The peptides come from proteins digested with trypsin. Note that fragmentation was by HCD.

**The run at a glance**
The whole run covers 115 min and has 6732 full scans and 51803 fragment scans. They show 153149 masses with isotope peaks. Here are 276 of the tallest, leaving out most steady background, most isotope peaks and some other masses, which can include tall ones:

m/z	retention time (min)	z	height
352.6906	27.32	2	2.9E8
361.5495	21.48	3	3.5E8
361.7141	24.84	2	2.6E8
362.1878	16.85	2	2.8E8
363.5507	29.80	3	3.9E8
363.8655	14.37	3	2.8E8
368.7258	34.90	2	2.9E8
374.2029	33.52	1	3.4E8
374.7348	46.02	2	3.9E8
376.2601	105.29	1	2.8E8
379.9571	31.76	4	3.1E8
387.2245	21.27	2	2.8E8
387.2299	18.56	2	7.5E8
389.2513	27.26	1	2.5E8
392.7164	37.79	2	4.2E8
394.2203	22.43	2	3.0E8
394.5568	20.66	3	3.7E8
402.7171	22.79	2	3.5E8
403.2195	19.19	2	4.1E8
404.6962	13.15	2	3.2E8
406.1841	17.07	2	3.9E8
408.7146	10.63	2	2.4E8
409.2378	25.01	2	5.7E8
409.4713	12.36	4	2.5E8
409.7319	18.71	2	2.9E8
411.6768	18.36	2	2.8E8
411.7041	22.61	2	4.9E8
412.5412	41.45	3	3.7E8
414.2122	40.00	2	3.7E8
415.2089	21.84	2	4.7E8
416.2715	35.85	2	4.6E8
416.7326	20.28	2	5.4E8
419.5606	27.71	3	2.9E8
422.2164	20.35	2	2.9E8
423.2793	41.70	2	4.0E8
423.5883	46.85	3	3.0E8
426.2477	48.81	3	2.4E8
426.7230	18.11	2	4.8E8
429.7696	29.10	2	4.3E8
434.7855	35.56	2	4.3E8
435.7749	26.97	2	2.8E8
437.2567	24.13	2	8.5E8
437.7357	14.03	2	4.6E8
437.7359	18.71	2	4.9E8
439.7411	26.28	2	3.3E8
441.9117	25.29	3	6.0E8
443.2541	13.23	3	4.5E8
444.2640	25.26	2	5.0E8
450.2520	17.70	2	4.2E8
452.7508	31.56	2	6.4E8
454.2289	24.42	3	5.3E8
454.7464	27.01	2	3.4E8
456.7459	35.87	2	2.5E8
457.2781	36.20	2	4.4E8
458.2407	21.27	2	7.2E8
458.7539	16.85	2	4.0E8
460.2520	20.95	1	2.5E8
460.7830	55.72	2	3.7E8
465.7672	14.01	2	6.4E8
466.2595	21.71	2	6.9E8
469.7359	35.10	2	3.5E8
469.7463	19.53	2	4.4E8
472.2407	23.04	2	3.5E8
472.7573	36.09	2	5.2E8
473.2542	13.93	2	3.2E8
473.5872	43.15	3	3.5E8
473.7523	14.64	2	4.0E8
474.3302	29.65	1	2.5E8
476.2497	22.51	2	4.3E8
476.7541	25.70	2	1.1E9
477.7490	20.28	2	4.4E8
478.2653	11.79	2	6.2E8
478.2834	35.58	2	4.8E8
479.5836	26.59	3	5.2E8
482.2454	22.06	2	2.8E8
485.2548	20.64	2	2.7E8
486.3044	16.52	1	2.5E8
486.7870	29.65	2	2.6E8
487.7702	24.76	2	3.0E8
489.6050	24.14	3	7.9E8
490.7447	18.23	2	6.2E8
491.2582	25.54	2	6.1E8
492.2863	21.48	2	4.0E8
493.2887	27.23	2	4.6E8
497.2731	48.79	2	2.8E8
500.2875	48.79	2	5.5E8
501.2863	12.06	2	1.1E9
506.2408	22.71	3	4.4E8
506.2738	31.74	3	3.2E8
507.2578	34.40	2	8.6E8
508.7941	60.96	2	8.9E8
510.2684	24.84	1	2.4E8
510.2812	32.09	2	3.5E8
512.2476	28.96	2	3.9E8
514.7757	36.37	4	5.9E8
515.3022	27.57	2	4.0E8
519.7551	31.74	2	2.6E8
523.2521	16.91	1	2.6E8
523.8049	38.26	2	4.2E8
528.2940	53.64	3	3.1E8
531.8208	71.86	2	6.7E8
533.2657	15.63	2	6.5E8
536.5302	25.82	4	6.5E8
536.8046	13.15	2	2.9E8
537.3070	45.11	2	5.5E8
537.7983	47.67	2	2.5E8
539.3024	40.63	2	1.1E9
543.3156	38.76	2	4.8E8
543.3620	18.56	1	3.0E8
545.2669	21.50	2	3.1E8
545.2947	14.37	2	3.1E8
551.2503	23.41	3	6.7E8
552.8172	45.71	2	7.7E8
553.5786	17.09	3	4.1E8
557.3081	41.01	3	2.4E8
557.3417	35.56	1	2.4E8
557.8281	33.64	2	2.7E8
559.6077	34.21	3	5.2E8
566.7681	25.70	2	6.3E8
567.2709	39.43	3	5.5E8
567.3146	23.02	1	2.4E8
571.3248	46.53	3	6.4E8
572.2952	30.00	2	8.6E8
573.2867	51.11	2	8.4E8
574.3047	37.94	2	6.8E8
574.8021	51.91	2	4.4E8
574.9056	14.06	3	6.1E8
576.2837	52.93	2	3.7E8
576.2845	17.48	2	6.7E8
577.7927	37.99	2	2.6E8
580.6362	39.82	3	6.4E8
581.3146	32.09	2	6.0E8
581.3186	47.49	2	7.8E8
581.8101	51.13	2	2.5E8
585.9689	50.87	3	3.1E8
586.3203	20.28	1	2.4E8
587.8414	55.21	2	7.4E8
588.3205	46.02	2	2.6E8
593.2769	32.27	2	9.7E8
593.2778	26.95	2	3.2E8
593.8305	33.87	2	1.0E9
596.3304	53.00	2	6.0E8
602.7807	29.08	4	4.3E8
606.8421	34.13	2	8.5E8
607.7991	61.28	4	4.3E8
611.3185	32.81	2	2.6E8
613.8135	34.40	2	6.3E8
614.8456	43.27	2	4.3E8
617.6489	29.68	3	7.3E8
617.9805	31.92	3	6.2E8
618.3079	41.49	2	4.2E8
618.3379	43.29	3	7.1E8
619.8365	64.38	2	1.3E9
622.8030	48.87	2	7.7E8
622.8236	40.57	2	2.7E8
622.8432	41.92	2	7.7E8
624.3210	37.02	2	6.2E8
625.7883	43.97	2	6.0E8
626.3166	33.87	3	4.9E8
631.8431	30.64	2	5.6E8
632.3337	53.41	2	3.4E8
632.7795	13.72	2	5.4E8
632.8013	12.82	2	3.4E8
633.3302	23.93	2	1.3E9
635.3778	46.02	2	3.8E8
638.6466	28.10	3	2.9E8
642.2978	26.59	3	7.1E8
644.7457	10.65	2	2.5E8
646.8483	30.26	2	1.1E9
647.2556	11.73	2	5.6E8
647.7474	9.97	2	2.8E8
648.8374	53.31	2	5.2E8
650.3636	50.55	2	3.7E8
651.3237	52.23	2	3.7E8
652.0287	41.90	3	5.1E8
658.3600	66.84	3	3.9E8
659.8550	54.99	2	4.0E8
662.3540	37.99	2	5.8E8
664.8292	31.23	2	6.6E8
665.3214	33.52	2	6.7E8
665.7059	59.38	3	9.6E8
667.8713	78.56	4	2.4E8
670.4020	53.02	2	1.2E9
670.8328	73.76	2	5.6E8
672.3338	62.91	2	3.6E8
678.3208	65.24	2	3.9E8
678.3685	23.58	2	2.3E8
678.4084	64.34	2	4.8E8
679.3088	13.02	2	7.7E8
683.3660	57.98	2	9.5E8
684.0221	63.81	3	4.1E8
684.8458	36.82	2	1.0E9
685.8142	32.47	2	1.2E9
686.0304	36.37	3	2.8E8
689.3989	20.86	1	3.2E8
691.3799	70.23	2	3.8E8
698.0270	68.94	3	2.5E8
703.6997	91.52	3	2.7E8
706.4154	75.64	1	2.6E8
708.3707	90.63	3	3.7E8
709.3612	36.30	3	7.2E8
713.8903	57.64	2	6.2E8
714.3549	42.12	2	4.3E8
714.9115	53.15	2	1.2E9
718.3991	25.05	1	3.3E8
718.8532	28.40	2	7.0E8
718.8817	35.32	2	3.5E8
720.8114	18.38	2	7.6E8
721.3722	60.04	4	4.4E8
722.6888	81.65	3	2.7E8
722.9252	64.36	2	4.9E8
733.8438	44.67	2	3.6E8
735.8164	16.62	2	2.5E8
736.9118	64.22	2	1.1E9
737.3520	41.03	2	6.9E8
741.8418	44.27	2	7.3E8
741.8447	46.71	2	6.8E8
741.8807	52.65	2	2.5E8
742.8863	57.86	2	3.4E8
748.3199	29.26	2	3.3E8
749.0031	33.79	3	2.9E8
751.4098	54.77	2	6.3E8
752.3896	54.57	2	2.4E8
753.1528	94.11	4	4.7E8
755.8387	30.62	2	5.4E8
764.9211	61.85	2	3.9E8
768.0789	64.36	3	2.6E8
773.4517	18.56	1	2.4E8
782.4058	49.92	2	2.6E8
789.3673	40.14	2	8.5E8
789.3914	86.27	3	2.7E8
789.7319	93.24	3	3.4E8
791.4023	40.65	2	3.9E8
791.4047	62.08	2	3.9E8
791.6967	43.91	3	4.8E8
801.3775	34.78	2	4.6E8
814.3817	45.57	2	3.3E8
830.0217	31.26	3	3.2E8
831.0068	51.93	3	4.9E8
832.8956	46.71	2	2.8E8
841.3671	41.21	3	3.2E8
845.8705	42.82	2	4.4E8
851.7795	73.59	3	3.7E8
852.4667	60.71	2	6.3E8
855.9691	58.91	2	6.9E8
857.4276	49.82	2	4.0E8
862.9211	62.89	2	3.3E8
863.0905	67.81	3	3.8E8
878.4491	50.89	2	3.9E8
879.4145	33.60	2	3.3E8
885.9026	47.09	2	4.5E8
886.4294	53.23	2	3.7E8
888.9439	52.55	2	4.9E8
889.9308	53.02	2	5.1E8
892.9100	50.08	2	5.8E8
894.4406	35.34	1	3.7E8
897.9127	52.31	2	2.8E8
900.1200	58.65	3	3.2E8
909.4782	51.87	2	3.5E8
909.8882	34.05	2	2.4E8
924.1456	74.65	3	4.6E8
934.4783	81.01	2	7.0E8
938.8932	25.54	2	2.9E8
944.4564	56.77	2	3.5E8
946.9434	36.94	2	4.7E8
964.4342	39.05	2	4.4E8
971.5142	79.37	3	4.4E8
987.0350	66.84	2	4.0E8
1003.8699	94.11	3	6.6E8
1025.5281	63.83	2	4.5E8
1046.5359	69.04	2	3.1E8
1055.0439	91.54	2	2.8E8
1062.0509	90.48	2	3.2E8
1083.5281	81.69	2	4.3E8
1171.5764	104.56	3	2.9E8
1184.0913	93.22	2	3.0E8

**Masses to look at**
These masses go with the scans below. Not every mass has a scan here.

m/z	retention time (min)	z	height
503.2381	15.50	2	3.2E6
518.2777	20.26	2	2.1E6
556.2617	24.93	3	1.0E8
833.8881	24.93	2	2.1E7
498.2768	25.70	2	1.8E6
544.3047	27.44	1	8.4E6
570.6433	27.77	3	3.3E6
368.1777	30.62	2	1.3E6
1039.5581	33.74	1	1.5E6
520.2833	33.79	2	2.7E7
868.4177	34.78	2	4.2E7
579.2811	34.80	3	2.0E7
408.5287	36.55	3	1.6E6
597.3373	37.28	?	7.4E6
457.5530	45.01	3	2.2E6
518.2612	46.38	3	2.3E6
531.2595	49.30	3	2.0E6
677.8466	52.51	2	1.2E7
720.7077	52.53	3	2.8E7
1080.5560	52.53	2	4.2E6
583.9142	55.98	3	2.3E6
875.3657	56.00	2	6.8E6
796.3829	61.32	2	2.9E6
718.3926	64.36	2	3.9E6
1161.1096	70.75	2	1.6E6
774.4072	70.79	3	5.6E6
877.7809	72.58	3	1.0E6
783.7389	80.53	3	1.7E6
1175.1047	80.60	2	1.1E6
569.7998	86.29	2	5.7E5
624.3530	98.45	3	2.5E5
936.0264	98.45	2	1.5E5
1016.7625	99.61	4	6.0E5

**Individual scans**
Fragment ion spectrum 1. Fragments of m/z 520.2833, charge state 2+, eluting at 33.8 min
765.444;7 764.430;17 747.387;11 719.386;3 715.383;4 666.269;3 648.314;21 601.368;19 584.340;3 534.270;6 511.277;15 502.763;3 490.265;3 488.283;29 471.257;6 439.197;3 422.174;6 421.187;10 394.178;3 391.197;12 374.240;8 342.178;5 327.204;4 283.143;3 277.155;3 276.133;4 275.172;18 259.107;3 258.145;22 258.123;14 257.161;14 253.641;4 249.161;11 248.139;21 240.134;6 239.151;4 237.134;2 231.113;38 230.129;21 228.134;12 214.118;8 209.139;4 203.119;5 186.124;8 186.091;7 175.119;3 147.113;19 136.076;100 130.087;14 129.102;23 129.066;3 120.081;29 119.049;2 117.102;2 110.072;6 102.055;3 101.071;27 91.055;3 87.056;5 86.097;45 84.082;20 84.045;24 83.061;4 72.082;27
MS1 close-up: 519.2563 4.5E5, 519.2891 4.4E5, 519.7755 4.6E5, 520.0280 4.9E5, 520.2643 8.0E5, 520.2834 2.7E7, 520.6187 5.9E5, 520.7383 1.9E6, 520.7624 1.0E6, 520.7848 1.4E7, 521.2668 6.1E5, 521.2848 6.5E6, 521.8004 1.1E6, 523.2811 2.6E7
Candidates:
#1 QFYINVQK | high, 99%
Explained peaks: [(136.076, "imm. Y"), (86.097, "imm. L/I"), (488.283, "y4"), (120.081, "imm. F"), (72.082, "imm. V"), (101.071, "a1"), (84.045, "imm. Q-NH3"), (129.102, "y1-H2O"), (258.145, "y2-NH3"), (248.139, "a2"), (648.314, "b5-H2O"), (84.082, "imm. K-NH3"), (601.368, "y5"), (147.113, "y1"), (275.172, "y2"), (764.430, "y6"), (511.277, "p-H2O²⁺"), (257.161, "y2-H2O"), (258.123, "b2-H2O"), (130.087, "y1-NH3"), (391.197, "int YIN"), (228.134, "int IN"), (249.161, "int YI-CO"), (747.387, "b6-H2O"), (421.187, "b3-H2O"), (214.118, "int NV"), (374.240, "y3"), (186.124, "int NV-CO"), (422.174, "b3-NH3"), (534.270, "b4-H2O"), (471.257, "y4-NH3"), (87.056, "imm. N"), (342.178, "int NVQ"), (327.204, "int INV"), (276.133, "b2"), (490.265, "int YINV"), (259.107, "b2-NH3"), (277.155, "int YI"), (439.197, "b3"), (584.340, "y5-NH3")]

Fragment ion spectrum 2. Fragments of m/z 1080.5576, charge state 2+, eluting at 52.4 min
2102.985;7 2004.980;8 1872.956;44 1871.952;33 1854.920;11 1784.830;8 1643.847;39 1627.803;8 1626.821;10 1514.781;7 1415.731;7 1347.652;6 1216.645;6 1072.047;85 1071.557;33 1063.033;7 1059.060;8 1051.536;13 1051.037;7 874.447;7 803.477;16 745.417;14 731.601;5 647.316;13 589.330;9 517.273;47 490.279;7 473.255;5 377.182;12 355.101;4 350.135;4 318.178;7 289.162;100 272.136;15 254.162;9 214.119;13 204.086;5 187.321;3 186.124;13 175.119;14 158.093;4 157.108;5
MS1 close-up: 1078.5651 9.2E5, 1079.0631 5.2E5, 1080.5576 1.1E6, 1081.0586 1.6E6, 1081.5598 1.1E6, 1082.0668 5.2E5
Candidates:
#1 RPYTEGLGLSNVQIDLDNR | fairly high, 90%
Explained peaks: [(289.162, "y2"), (1072.047, "p-NH3²⁺"), (517.273, "y4"), (1872.956, "b17 M+1"), (1643.847, "b15"), (1071.557, "p-H2O²⁺"), (1871.952, "b17"), (272.136, "y2-NH3"), (175.119, "y1"), (647.316, "b5"), (214.119, "int NV"), (186.124, "int NV-CO"), (1854.920, "b17-NH3"), (1626.821, "b15-NH3"), (254.162, "b2"), (1415.731, "b13"), (874.447, "b8"), (157.108, "y1-H2O"), (158.093, "y1-NH3")]

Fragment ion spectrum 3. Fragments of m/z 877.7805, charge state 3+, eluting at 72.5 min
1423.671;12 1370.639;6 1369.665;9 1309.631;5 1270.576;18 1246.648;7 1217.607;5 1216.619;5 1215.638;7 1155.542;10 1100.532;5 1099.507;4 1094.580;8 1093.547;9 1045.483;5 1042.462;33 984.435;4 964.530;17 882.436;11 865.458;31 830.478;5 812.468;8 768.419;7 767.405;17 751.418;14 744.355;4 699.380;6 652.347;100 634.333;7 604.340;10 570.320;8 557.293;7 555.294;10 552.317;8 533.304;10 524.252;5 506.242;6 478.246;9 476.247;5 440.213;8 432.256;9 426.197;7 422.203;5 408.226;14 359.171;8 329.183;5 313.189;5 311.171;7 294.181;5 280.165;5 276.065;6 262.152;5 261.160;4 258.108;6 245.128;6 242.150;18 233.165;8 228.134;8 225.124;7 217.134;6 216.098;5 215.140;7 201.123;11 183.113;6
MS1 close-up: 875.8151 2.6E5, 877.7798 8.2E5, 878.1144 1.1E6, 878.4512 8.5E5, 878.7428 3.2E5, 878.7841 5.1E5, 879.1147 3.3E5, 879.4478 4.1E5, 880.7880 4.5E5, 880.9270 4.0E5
Candidates:
#1 LQAGTVFINTYNDTEVNVPFGGFK | high, 99%
Explained peaks: [(652.347, "y6"), (865.458, "y8"), (242.150, "b2"), (964.530, "y9"), (751.418, "y7"), (408.226, "y4"), (1423.671, "y13"), (201.123, "int TV"), (555.294, "y5"), (228.134, "int IN"), (570.320, "b6"), (552.317, "b6-H2O"), (233.165, "int FI-CO"), (812.468, "b8-H2O"), (359.171, "int PFGG"), (225.124, "b2-NH3"), (311.171, "int NVP"), (217.134, "int PF-CO"), (506.242, "int PFGGF"), (183.113, "int TV-H2O"), (245.128, "int PF"), (699.380, "b7-H2O"), (216.098, "int NT"), (294.181, "y2"), (313.189, "b3"), (329.183, "int INT"), (830.478, "b8"), (1309.631, "y12"), (261.160, "int FI")]

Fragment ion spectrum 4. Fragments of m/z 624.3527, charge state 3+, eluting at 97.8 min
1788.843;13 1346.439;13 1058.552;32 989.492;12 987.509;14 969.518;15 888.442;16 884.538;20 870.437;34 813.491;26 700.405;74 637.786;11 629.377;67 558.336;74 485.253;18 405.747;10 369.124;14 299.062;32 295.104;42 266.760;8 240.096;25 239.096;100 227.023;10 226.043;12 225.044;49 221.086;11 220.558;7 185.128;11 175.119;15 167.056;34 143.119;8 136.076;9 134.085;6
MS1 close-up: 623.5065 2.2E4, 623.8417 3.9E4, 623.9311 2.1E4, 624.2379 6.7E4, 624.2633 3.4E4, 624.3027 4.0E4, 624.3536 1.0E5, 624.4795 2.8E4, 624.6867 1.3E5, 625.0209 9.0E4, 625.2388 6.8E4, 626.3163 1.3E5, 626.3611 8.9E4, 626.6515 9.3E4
Candidates:
#1 IPSFGIDGTVALAAGLNVR | fairly high, 90%
Explained peaks: [(558.336, "y5"), (700.405, "y7"), (629.377, "y6"), (870.437, "b9-H2O"), (1058.552, "b11"), (813.491, "y8"), (884.538, "y9"), (888.442, "b9"), (175.119, "y1"), (969.518, "b10-H2O"), (987.509, "b10"), (185.128, "int AL")]

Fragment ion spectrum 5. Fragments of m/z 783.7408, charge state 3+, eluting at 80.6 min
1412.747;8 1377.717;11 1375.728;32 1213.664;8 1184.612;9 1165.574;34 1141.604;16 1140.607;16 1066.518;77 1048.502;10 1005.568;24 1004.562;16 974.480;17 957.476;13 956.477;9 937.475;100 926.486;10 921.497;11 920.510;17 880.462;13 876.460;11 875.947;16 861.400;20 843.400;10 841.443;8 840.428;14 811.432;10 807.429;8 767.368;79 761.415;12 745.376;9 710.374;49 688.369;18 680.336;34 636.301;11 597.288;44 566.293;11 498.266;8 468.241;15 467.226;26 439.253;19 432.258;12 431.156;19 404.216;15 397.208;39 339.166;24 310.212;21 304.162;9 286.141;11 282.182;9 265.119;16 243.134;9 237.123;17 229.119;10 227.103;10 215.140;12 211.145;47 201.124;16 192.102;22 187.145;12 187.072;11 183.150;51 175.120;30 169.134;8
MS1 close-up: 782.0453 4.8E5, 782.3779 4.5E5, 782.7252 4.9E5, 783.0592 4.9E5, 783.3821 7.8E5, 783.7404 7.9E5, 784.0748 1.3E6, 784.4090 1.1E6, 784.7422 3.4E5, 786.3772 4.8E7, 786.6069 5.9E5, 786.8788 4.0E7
Candidates:
#1 YTPLADAEIPLVEGLSNVYER | high, 99%
Explained peaks: [(937.475, "y8"), (767.368, "y6"), (1066.518, "y9"), (183.150, "int PL-CO"), (211.145, "int PL"), (597.288, "int PLADAE"), (397.208, "int PLAD"), (680.336, "y5"), (1165.574, "y10"), (1375.728, "y12"), (175.120, "y1"), (467.226, "y3"), (310.212, "int PLV"), (861.400, "b8"), (439.253, "int PLVE"), (688.369, "y12²⁺"), (974.480, "b9"), (237.123, "a2"), (201.124, "int LS"), (265.119, "b2"), (880.462, "y7"), (215.140, "int EI-CO"), (187.072, "int AD"), (286.141, "int VEG"), (566.293, "y4"), (843.400, "b8-H2O"), (229.119, "int VE"), (1048.502, "y9-H2O"), (282.182, "int PLA"), (956.477, "b9-H2O"), (243.134, "int EI"), (304.162, "y2"), (1184.612, "b11"), (1412.747, "b13")]

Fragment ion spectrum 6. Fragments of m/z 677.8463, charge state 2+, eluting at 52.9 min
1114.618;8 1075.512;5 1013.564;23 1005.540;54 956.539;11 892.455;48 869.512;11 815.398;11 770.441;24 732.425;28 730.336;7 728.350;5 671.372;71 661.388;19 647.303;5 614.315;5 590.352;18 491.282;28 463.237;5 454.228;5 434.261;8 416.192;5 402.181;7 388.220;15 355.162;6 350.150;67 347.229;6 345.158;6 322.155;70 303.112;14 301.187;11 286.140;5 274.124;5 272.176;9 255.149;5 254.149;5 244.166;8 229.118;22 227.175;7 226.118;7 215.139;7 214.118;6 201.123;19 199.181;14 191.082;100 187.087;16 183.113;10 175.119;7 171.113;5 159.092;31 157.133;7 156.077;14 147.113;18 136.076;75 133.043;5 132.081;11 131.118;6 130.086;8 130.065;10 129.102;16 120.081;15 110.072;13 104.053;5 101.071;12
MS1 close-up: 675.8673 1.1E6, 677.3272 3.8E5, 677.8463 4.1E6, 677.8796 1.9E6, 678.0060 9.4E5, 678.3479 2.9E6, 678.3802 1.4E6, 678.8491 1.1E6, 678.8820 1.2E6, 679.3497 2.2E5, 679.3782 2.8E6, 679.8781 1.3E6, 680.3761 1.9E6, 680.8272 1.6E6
Candidates:
#1 YWLC[+57.0215]AAVGSSIK | high, 99%
Explained peaks: [(136.076, "imm. Y"), (322.155, "a2"), (350.150, "b2"), (1005.540, "y10"), (892.455, "y9"), (159.092, "imm. W"), (491.282, "y5"), (732.425, "y8"), (201.123, "int SI"), (661.388, "y7"), (590.352, "y6"), (147.113, "y1"), (129.102, "y1-H2O"), (303.112, "int C[+57.0215]AA"), (183.113, "int SI-H2O"), (130.086, "y1-NH3"), (434.261, "y4"), (402.181, "int C[+57.0215]AAV"), (347.229, "y3"), (345.158, "int LC[+57.0215]A"), (274.124, "int LC[+57.0215]"), (463.237, "b3"), (171.113, "int AV"), (133.043, "imm. C(cam)")]
Apparently also in the isolation window: LDLGSVVPSVSGPK (2+), giving b2 229.118, y2 244.166, y3 301.187, y4 388.220, y7 671.372, y8 770.441, y9 869.512, y10 956.539, y11 1013.564

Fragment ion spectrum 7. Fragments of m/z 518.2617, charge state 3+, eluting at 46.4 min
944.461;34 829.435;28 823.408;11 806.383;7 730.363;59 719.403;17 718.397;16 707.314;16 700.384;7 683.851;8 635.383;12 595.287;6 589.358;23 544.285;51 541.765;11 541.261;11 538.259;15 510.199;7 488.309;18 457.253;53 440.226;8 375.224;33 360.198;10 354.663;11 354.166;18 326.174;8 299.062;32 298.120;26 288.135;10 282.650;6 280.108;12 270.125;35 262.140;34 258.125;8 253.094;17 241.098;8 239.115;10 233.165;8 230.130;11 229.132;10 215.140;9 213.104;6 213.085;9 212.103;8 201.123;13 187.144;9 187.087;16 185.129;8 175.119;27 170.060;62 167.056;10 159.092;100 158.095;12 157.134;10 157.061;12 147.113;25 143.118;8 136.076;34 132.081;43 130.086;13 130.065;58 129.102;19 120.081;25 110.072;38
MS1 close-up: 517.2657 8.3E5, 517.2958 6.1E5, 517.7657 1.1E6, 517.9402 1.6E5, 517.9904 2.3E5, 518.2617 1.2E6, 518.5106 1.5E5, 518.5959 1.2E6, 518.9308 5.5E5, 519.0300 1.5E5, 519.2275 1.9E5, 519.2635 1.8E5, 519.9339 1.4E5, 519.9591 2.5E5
Candidates:
#1 WALTHDVWSPNAR | high, 99%
Explained peaks: [(159.092, "imm. W"), (730.363, "y6"), (457.253, "y4"), (544.285, "y5"), (110.072, "imm. H"), (944.461, "y8"), (829.435, "y7"), (175.119, "y1"), (158.095, "y1-NH3"), (541.765, "y9²⁺ M+1"), (230.130, "a2"), (541.261, "y9²⁺"), (823.408, "b7"), (360.198, "y3"), (229.132, "y4²⁺"), (440.226, "y4-NH3"), (258.125, "b2"), (683.851, "y12²⁺")]

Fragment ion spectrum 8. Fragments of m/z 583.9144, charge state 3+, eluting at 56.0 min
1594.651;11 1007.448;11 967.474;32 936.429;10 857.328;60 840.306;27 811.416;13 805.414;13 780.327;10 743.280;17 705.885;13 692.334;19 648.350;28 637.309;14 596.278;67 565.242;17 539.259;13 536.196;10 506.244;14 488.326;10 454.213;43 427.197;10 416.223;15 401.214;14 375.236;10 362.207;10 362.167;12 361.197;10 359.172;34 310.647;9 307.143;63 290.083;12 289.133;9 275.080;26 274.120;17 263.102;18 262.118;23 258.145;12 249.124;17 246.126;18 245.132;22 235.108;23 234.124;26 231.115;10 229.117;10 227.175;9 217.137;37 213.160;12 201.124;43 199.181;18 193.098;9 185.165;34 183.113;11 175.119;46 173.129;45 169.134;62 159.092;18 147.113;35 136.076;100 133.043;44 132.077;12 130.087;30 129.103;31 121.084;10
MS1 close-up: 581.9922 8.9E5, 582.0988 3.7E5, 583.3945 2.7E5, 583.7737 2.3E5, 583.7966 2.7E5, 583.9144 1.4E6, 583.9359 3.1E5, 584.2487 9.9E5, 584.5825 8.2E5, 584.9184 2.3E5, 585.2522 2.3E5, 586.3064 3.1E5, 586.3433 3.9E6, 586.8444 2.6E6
Candidates:
#1 LMNFNC[+57.0215]LNC[+57.0215]EFC[+57.0215]K | high, 99%
Explained peaks: [(307.143, "y2"), (857.328, "y6"), (133.043, "imm. C(cam)"), (454.213, "y3"), (217.137, "a2"), (147.113, "y1"), (359.172, "b3"), (129.103, "y1-H2O"), (130.087, "y1-NH3"), (840.306, "y6-NH3"), (245.132, "b2"), (743.280, "y5"), (565.242, "y4-H2O"), (506.244, "b4"), (1007.448, "b8"), (780.327, "b6"), (536.196, "int NFNC[+57.0215]"), (289.133, "y2-H2O")]

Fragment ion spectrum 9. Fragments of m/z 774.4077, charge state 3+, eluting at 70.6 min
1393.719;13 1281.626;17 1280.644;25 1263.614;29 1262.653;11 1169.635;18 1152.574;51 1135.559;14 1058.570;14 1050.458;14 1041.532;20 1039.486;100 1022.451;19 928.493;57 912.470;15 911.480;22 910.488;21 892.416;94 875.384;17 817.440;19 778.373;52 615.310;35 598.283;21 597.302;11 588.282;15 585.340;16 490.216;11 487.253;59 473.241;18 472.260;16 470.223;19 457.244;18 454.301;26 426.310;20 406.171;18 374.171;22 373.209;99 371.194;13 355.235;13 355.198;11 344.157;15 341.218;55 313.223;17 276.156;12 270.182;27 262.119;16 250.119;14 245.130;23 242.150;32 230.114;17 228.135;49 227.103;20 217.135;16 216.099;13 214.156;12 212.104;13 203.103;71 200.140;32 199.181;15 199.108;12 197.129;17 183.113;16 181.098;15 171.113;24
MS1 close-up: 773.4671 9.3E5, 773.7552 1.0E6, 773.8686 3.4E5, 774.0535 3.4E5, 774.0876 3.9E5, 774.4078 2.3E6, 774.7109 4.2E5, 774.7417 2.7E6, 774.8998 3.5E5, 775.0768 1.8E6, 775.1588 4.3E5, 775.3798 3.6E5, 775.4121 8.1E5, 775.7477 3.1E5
Candidates:
#1 IGVALMNTQIQLFNYQNPEK | high, 99%
Explained peaks: [(1039.486, "y8"), (373.209, "y3"), (892.416, "y7"), (487.253, "y4"), (928.493, "b9"), (341.218, "b4"), (778.373, "y6"), (1152.574, "y9"), (228.135, "int GVA"), (615.310, "y5"), (242.150, "int QI"), (1263.614, "y10-NH3"), (270.182, "b3"), (454.301, "b5"), (171.113, "b2"), (245.130, "int LM"), (910.488, "b9-H2O"), (598.283, "y5-NH3"), (227.103, "int PE"), (426.310, "a5"), (1022.451, "y8-NH3"), (470.223, "y4-NH3"), (1169.635, "b11"), (457.244, "int NTQI"), (406.171, "int NYQ"), (230.114, "int TQ"), (313.223, "a4"), (875.384, "y7-NH3"), (217.135, "int LM-CO"), (262.119, "int FN"), (585.340, "b6"), (344.157, "int NTQ"), (1393.719, "y11"), (212.104, "int NP"), (355.235, "int IQL"), (216.099, "int NT"), (214.156, "int QI-CO"), (276.156, "y2"), (199.108, "int PE-CO"), (355.198, "y3-H2O"), (597.302, "y5-H2O")]

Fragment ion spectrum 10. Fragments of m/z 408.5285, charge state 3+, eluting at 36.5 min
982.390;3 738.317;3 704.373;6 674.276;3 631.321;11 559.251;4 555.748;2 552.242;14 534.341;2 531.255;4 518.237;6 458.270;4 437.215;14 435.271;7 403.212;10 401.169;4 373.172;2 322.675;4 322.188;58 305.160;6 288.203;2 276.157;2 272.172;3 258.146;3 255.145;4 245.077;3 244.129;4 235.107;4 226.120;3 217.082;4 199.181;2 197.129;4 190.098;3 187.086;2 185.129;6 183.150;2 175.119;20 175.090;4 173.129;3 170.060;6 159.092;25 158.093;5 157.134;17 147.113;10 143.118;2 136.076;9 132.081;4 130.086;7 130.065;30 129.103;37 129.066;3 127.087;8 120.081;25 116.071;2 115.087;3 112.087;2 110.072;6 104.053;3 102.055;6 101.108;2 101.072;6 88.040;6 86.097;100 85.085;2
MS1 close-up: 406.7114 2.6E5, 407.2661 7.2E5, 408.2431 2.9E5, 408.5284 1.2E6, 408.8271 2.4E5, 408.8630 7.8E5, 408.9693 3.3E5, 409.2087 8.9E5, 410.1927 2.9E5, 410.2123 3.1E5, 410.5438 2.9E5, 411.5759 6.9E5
Candidates:
#1 IKDEWDDFR | high, 99%
Explained peaks: [(86.097, "imm. L/I"), (322.188, "y2"), (159.092, "imm. W"), (120.081, "imm. F"), (175.119, "y1"), (552.242, "y4"), (437.215, "y3"), (88.040, "imm. D"), (102.055, "imm. E"), (305.160, "y2-NH3"), (158.093, "y1-NH3"), (244.129, "int KD"), (559.251, "int KDEW"), (217.082, "int DE-CO"), (982.390, "y7"), (245.077, "int DE"), (738.317, "y5"), (373.172, "int KDE"), (555.748, "y8²⁺"), (101.108, "imm. K"), (112.087, "imm. R-NH3")]

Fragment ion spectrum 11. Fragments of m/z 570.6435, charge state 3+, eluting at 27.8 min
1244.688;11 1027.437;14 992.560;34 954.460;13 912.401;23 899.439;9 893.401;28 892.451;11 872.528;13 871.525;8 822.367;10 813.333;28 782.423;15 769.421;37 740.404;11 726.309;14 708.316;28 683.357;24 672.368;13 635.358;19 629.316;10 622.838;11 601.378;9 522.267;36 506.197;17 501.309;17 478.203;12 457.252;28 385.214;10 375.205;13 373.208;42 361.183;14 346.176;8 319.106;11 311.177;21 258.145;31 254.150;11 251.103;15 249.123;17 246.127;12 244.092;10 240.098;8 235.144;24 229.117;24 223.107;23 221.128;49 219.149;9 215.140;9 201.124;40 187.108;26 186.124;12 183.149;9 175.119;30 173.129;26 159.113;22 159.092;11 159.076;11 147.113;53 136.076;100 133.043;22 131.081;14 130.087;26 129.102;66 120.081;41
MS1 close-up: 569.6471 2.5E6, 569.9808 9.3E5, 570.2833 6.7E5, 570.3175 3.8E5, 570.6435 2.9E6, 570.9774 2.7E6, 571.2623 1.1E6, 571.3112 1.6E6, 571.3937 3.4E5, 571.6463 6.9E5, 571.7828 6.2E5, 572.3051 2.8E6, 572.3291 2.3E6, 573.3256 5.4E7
Candidates:
#1 SAC[+57.0215]ITGKPIVSGGIHGR | medium, 70%
#2 something else | very low, 30%
Explained peaks: [(992.560, "y10"), (175.119, "y1"), (683.357, "y7"), (133.043, "imm. C(cam)"), (782.423, "y8"), (131.081, "a2"), (319.106, "b3"), (159.076, "b2")]

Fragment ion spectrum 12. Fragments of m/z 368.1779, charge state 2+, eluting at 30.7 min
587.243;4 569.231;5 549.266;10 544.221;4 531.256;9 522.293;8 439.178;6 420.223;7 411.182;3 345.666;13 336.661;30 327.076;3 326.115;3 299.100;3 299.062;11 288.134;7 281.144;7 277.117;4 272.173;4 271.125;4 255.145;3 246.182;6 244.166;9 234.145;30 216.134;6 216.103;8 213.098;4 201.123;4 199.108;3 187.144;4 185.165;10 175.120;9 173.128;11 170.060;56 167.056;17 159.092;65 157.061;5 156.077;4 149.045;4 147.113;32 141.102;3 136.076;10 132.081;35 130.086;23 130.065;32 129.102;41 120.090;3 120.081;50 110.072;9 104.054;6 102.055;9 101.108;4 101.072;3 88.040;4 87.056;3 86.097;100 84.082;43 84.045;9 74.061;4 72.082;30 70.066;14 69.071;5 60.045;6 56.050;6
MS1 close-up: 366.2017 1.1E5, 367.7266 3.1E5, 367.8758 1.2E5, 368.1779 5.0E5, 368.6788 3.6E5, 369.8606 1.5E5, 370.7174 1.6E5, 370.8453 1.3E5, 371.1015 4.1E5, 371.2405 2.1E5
Candidates: none found

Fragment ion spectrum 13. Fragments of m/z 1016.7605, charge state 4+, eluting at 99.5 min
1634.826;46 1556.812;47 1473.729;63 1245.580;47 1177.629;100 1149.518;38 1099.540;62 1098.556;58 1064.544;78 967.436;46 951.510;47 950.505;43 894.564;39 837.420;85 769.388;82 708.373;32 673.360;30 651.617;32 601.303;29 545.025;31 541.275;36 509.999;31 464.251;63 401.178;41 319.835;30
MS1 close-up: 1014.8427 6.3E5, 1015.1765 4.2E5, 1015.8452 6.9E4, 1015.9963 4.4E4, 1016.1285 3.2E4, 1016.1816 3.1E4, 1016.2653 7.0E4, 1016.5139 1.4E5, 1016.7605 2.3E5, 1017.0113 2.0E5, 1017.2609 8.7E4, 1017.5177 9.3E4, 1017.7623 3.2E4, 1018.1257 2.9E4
Candidates:
#1 ERDPATVDTLFLDNAEDGQIGGLTDQLINLEMLSMVK selected as M+2 | fairly high, 85%
#2 something else | very low, 15%
Explained peaks: [(1177.629, "y10"), (837.420, "y7"), (769.388, "b7"), (1064.544, "y9"), (464.251, "y4"), (1473.729, "b13"), (1098.556, "b10"), (951.510, "y8 M+1"), (1634.826, "y14"), (967.436, "b9-H2O"), (950.505, "y8"), (401.178, "b3"), (1149.518, "b22-NH3²⁺"), (708.373, "y6")]

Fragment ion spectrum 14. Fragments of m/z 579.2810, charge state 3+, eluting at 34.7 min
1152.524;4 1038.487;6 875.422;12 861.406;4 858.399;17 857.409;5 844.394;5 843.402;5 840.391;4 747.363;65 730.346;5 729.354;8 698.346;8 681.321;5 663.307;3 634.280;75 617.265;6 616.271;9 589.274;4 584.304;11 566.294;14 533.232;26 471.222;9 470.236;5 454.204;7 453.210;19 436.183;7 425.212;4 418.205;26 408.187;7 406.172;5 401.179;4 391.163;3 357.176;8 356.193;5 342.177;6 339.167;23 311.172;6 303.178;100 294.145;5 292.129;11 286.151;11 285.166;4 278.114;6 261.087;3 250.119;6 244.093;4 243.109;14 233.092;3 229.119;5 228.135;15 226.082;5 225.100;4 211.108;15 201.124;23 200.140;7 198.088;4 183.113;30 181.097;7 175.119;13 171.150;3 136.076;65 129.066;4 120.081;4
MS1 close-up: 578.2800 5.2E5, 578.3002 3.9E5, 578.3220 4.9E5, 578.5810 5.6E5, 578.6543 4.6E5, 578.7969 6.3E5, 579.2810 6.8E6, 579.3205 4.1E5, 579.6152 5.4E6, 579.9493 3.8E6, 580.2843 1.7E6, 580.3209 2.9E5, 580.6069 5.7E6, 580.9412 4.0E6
Candidates:
#1 EVQNLNYQLTDDQR | high, 99%
Explained peaks: [(303.178, "y2"), (634.280, "y5"), (136.076, "imm. Y"), (747.363, "y6"), (533.232, "y4"), (418.205, "y3"), (201.124, "a2"), (339.167, "b3-H2O"), (453.210, "b4-H2O"), (858.399, "y7-NH3"), (211.108, "b2-H2O"), (228.135, "int VQ"), (243.109, "int QN"), (566.294, "b5-H2O"), (175.119, "y1"), (875.422, "y7"), (292.129, "int YQ"), (584.304, "b5"), (286.151, "y2-NH3"), (471.222, "b4"), (616.271, "y5-H2O"), (698.346, "b6"), (729.354, "y6-H2O"), (357.176, "b3"), (200.140, "int VQ-CO"), (342.177, "int VQN"), (1038.487, "y8"), (278.114, "int NY"), (250.119, "int NY-CO"), (356.193, "int QNL"), (843.402, "b7-H2O"), (229.119, "b2"), (681.321, "b6-NH3"), (857.409, "y7-H2O"), (470.236, "int QNLN"), (406.172, "int NYQ"), (285.166, "y2-H2O"), (861.406, "b7"), (244.093, "int DQ"), (401.179, "y3-NH3"), (1152.524, "y9")]

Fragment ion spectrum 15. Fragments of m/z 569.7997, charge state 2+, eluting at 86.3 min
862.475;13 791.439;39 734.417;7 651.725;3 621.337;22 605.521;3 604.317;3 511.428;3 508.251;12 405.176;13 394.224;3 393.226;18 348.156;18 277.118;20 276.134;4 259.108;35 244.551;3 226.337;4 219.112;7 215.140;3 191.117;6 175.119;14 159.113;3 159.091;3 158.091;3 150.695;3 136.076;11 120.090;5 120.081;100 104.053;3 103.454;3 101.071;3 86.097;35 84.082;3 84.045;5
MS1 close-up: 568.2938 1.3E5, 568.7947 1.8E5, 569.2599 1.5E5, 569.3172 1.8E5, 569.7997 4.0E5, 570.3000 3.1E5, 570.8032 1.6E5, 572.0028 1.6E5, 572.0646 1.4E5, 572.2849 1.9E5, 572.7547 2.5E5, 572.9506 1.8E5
Candidates:
#1 [+42.0106]-SFAGLLDFAR | high, 99%
Explained peaks: [(120.081, "imm. F"), (791.439, "y7"), (259.108, "b2-H2O"), (86.097, "imm. L/I"), (621.337, "y5"), (277.118, "b2"), (393.226, "y3"), (348.156, "b3"), (175.119, "y1"), (862.475, "y8"), (405.176, "b4"), (508.251, "y4"), (219.112, "int FA"), (734.417, "y6"), (191.117, "int FA-CO"), (276.134, "int FAG"), (158.091, "y1-NH3")]

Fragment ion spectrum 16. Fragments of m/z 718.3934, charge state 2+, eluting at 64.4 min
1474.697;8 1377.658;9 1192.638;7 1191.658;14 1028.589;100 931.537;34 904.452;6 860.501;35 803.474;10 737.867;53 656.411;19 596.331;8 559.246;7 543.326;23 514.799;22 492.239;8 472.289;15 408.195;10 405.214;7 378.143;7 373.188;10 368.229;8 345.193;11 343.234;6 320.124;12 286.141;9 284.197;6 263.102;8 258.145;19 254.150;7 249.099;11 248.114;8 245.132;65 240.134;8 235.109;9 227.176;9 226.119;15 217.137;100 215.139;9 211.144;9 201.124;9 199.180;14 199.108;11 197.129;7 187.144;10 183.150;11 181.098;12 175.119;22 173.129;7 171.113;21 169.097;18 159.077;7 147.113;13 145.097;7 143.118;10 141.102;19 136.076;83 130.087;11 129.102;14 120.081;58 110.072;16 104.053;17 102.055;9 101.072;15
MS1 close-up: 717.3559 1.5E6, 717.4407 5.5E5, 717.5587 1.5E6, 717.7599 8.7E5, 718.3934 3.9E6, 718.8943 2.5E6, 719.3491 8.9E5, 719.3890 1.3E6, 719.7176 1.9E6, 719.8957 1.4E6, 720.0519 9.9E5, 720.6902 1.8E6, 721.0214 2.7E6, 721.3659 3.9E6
Candidates:
#1 MLYPAGFLASPIR | high, 99%
Explained peaks: [(217.137, "a2"), (1028.589, "y10"), (136.076, "imm. Y"), (245.132, "b2"), (120.081, "imm. F"), (860.501, "y8"), (931.537, "y9"), (543.326, "y5"), (514.799, "y10²⁺"), (175.119, "y1"), (656.411, "y6"), (141.102, "int PA-CO"), (169.097, "int PA"), (104.053, "imm. M"), (472.289, "y4"), (226.119, "int PAG"), (1191.658, "y11"), (183.150, "int PI-CO"), (803.474, "y7"), (373.188, "int PAGF"), (408.195, "b3"), (211.144, "int PI"), (596.331, "y11²⁺"), (368.229, "y3-NH3"), (159.077, "int AS")]

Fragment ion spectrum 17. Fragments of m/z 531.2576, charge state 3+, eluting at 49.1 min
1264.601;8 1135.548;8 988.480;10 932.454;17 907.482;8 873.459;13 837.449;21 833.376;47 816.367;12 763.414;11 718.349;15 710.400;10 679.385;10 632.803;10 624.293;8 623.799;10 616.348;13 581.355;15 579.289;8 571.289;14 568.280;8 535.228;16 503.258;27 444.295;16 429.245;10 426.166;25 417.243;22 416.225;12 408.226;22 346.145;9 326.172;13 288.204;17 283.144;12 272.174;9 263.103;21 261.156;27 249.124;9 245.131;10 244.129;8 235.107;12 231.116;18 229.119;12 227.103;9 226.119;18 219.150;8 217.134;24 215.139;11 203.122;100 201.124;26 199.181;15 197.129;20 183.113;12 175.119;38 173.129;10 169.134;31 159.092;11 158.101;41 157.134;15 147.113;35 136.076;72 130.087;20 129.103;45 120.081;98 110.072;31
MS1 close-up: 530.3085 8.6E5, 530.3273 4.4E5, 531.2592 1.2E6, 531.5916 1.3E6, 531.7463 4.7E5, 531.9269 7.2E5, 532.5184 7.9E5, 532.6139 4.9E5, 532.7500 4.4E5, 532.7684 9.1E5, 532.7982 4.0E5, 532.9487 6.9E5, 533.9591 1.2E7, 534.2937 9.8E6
Candidates:
#1 MPVEFDYEHGLVR | high, 98%
Explained peaks: [(120.081, "imm. F"), (136.076, "imm. Y"), (175.119, "y1"), (110.072, "imm. H"), (426.166, "int FDY"), (444.295, "y4"), (581.355, "y5"), (326.172, "int PVE"), (873.459, "y7"), (988.480, "y8"), (623.799, "y10-H2O²⁺"), (632.803, "y10²⁺"), (710.400, "y6"), (568.280, "y9²⁺"), (624.293, "y10-NH3²⁺"), (1135.548, "y9"), (1264.601, "y10")]

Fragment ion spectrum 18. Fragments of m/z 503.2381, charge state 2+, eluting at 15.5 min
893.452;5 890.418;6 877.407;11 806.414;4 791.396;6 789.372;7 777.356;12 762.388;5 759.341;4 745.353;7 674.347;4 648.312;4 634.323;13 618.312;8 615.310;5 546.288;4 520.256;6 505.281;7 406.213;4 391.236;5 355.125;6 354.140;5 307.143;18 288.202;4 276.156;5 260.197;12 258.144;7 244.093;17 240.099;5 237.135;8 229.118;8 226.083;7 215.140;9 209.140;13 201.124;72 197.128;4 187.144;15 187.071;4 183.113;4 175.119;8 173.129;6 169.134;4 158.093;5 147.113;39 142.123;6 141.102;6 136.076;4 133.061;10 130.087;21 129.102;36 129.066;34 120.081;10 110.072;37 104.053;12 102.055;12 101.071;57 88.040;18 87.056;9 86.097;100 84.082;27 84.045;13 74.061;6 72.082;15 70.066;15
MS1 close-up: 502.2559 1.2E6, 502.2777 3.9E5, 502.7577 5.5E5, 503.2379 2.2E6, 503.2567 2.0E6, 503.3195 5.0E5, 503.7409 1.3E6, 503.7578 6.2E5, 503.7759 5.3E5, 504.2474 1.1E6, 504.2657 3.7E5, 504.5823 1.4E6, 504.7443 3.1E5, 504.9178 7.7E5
Candidates:
#1 GADQENMLK | high, 99%
Explained peaks: [(86.097, "imm. L/I"), (101.071, "a2"), (147.113, "y1"), (129.102, "y1-H2O"), (129.066, "b2"), (84.082, "imm. K-NH3"), (130.087, "y1-NH3"), (88.040, "imm. D"), (244.093, "b3"), (84.045, "imm. E-H2O"), (634.323, "y5"), (260.197, "y2"), (104.053, "imm. M"), (102.055, "imm. E"), (877.407, "y7"), (87.056, "imm. N"), (745.353, "y6-NH3"), (505.281, "y4"), (226.083, "b3-H2O"), (355.125, "b4-NH3"), (354.140, "b4-H2O"), (391.236, "y3"), (762.388, "y6"), (187.071, "int AD")]

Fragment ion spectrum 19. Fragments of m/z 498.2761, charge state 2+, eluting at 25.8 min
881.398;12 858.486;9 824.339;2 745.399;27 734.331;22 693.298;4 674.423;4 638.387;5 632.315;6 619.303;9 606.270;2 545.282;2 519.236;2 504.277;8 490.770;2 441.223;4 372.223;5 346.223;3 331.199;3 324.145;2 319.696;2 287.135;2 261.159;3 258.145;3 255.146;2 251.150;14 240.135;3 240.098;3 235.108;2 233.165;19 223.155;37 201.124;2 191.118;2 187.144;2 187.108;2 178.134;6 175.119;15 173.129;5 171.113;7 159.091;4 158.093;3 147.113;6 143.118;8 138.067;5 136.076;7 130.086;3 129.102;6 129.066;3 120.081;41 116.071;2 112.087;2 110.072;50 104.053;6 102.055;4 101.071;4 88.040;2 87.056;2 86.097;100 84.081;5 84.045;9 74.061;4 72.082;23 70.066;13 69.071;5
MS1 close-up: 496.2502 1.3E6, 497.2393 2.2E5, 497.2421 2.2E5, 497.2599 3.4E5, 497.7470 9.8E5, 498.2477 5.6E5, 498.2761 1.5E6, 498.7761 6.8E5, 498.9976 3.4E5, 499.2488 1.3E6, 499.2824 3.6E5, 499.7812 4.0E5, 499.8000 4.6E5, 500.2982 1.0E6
Candidates:
#1 HIISSPWR | high, 99%
Explained peaks: [(86.097, "imm. L/I"), (110.072, "imm. H"), (223.155, "a2"), (745.399, "y6"), (175.119, "y1"), (251.150, "b2"), (70.066, "imm. P"), (858.486, "y7"), (632.315, "y5"), (173.129, "int IS-CO"), (441.223, "y3-NH3"), (159.091, "imm. W"), (346.223, "b3-H2O"), (158.093, "y1-NH3"), (112.087, "imm. R-NH3"), (201.124, "int IS"), (545.282, "y4")]
Apparently also in the isolation window: IFDDTVER (2+), giving b2 261.159, y4 504.277, y5 619.303, y6 734.331, y7 881.398

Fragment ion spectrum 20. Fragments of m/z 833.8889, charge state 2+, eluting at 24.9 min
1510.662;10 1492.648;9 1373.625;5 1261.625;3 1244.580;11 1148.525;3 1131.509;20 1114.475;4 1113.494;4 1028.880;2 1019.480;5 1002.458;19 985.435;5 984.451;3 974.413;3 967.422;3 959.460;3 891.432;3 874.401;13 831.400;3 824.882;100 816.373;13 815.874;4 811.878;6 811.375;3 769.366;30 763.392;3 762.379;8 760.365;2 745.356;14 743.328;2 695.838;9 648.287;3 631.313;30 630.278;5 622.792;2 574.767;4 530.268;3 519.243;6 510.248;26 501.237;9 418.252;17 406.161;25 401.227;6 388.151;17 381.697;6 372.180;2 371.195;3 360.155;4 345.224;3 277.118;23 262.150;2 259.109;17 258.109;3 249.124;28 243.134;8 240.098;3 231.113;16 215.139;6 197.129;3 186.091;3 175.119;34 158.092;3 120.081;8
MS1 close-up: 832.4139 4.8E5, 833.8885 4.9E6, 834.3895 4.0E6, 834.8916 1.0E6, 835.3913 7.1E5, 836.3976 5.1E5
Candidates:
#1 EFELEQENTESRR | high, 99%
Explained peaks: [(824.882, "p-H2O²⁺"), (175.119, "y1"), (631.313, "y10²⁺"), (769.366, "y12²⁺"), (249.124, "a2"), (510.248, "y8²⁺"), (406.161, "b3"), (277.118, "b2"), (1131.509, "y9-NH3"), (1002.458, "y8-NH3"), (259.109, "b2-H2O"), (388.151, "b3-H2O"), (418.252, "y3"), (745.356, "y6-NH3"), (874.401, "y7-NH3"), (1244.580, "y10-NH3"), (1492.648, "b12"), (501.237, "b4-H2O"), (695.838, "y11²⁺"), (243.134, "int EL"), (762.379, "y6"), (120.081, "imm. F"), (401.227, "y3-NH3"), (381.697, "y6²⁺"), (519.243, "b4"), (215.139, "int EL-CO"), (630.278, "b5-H2O"), (1373.625, "y11-NH3"), (1019.480, "y8"), (574.767, "y9²⁺"), (240.098, "int EQ-H2O"), (891.432, "y7"), (258.109, "int EQ"), (648.287, "b5"), (371.195, "int LEQ"), (1261.625, "y10"), (158.092, "y1-NH3"), (1148.525, "y9"), (530.268, "y4-NH3"), (622.792, "y10-NH3²⁺"), (760.365, "y12-H2O²⁺")]

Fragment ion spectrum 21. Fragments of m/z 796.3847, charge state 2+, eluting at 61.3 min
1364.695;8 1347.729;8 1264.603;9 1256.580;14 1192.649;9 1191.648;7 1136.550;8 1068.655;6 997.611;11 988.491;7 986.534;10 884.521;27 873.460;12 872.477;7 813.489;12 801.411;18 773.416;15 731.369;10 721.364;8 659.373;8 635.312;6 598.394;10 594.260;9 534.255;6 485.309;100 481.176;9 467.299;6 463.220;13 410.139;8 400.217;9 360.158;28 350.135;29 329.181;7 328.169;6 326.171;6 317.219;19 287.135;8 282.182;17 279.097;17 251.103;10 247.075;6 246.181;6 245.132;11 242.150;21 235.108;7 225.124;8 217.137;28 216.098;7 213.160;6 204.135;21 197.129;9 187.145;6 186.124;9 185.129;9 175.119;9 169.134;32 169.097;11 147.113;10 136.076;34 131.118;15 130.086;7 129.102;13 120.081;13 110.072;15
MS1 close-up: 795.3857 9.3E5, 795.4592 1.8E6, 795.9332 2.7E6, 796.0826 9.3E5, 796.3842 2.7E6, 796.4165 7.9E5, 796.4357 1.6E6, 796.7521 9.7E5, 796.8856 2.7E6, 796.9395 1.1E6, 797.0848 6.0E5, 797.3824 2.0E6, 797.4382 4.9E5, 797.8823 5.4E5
The same neutral mass as scan 17, in a different charge state, but 12 min later. Recurring here: scan 17's y1, y7, y8 and y10.
Candidates:
#1 MPVEFDYEHGLVR | medium, 65%
#2 something else | very low, 35%
Explained peaks: [(136.076, "imm. Y"), (110.072, "imm. H"), (120.081, "imm. F"), (873.460, "y7"), (1264.603, "y10"), (175.119, "y1"), (988.491, "y8"), (328.169, "b3")]

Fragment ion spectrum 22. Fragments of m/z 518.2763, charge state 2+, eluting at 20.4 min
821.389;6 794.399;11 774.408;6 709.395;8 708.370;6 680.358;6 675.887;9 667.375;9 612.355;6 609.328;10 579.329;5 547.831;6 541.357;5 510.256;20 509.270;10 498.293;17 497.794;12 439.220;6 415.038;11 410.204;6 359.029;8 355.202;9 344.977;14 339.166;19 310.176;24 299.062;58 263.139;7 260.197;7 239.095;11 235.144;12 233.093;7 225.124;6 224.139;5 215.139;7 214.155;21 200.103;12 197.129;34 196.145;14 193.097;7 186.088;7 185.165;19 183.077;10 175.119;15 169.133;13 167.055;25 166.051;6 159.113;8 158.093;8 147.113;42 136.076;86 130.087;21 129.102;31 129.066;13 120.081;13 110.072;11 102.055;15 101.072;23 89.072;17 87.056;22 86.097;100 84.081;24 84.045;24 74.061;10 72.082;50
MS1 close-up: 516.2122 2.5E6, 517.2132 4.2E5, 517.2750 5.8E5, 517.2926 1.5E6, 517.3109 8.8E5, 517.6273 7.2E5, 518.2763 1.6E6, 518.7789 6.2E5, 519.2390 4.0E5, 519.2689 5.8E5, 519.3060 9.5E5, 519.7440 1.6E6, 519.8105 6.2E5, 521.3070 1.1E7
Candidates:
#1 QINAVAEYK | high, 99%
Explained peaks: [(86.097, "imm. L/I"), (136.076, "imm. Y"), (72.082, "imm. V"), (147.113, "y1"), (129.102, "y1-H2O"), (84.045, "imm. E-H2O"), (310.176, "y2"), (84.081, "imm. K-NH3"), (101.072, "a1"), (87.056, "imm. N"), (130.087, "y1-NH3"), (214.155, "a2"), (510.256, "y4"), (339.166, "b3-NH3"), (102.055, "imm. E"), (794.399, "y7"), (509.270, "p-H2O²⁺"), (609.328, "y5"), (158.093, "int NA-CO"), (186.088, "int NA"), (680.358, "y6"), (439.220, "y3"), (225.124, "b2-NH3"), (410.204, "b4-NH3"), (708.370, "b7-H2O"), (579.329, "b6-H2O"), (224.139, "b2-H2O")]

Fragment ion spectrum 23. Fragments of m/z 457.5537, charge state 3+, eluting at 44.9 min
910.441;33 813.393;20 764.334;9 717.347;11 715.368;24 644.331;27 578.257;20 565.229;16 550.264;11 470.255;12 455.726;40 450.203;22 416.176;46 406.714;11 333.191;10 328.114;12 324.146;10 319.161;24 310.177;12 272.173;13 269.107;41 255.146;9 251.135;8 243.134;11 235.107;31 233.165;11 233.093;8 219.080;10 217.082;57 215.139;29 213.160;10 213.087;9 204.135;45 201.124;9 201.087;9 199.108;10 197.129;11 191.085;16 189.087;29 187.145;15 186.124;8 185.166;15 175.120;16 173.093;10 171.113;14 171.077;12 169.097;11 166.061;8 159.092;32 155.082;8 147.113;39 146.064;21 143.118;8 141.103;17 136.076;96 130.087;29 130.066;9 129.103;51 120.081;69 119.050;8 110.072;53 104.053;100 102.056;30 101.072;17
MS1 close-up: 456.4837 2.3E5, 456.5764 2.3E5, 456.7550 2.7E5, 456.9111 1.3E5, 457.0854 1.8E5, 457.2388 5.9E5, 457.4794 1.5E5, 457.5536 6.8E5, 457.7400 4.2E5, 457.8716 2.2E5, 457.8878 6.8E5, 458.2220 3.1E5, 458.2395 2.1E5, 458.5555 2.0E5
Candidates:
#1 MSELPDDLHWK | high, 99%
Explained peaks: [(104.053, "imm. M"), (110.072, "imm. H"), (129.103, "y1-H2O"), (455.726, "y7²⁺"), (147.113, "y1"), (910.441, "y7"), (159.092, "imm. W"), (102.056, "imm. E"), (130.087, "y1-NH3"), (813.393, "y6"), (578.257, "int PDDLH"), (191.085, "a2"), (328.114, "int PDD"), (470.255, "y3"), (219.080, "b2"), (333.191, "y2"), (764.334, "int PDDLHW")]

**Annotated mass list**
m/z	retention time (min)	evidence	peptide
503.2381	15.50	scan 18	GADQENMLK
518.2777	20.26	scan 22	QINAVAEYK
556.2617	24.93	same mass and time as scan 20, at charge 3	EFELEQENTESRR
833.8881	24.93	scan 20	EFELEQENTESRR
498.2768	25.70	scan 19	HIISSPWR
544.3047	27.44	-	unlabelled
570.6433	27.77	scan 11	SAC[+57.0215]ITGKPIVSGGIHGR (uncertain)
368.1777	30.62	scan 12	unlabelled
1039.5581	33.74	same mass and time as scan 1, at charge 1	QFYINVQK
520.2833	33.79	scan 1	QFYINVQK
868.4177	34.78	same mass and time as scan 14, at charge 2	EVQNLNYQLTDDQR
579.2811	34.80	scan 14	EVQNLNYQLTDDQR
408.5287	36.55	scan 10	IKDEWDDFR
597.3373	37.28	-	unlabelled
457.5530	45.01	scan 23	MSELPDDLHWK
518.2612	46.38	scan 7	WALTHDVWSPNAR
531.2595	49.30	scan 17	MPVEFDYEHGLVR
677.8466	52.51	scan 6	YWLC[+57.0215]AAVGSSIK
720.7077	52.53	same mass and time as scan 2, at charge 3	RPYTEGLGLSNVQIDLDNR
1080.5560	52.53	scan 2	RPYTEGLGLSNVQIDLDNR
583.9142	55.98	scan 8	LMNFNC[+57.0215]LNC[+57.0215]EFC[+57.0215]K
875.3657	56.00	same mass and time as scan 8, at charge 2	LMNFNC[+57.0215]LNC[+57.0215]EFC[+57.0215]K
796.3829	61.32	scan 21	MPVEFDYEHGLVR (uncertain)
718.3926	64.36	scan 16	MLYPAGFLASPIR
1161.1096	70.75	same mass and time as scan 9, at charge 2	IGVALMNTQIQLFNYQNPEK
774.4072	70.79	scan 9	IGVALMNTQIQLFNYQNPEK
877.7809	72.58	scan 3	LQAGTVFINTYNDTEVNVPFGGFK
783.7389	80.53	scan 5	YTPLADAEIPLVEGLSNVYER
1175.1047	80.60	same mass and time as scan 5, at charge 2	YTPLADAEIPLVEGLSNVYER
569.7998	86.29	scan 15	[+42.0106]-SFAGLLDFAR
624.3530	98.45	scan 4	IPSFGIDGTVALAAGLNVR
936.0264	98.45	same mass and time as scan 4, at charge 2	IPSFGIDGTVALAAGLNVR
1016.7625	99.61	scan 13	ERDPATVDTLFLDNAEDGQIGGLTDQLINLEMLSMVK selected as M+2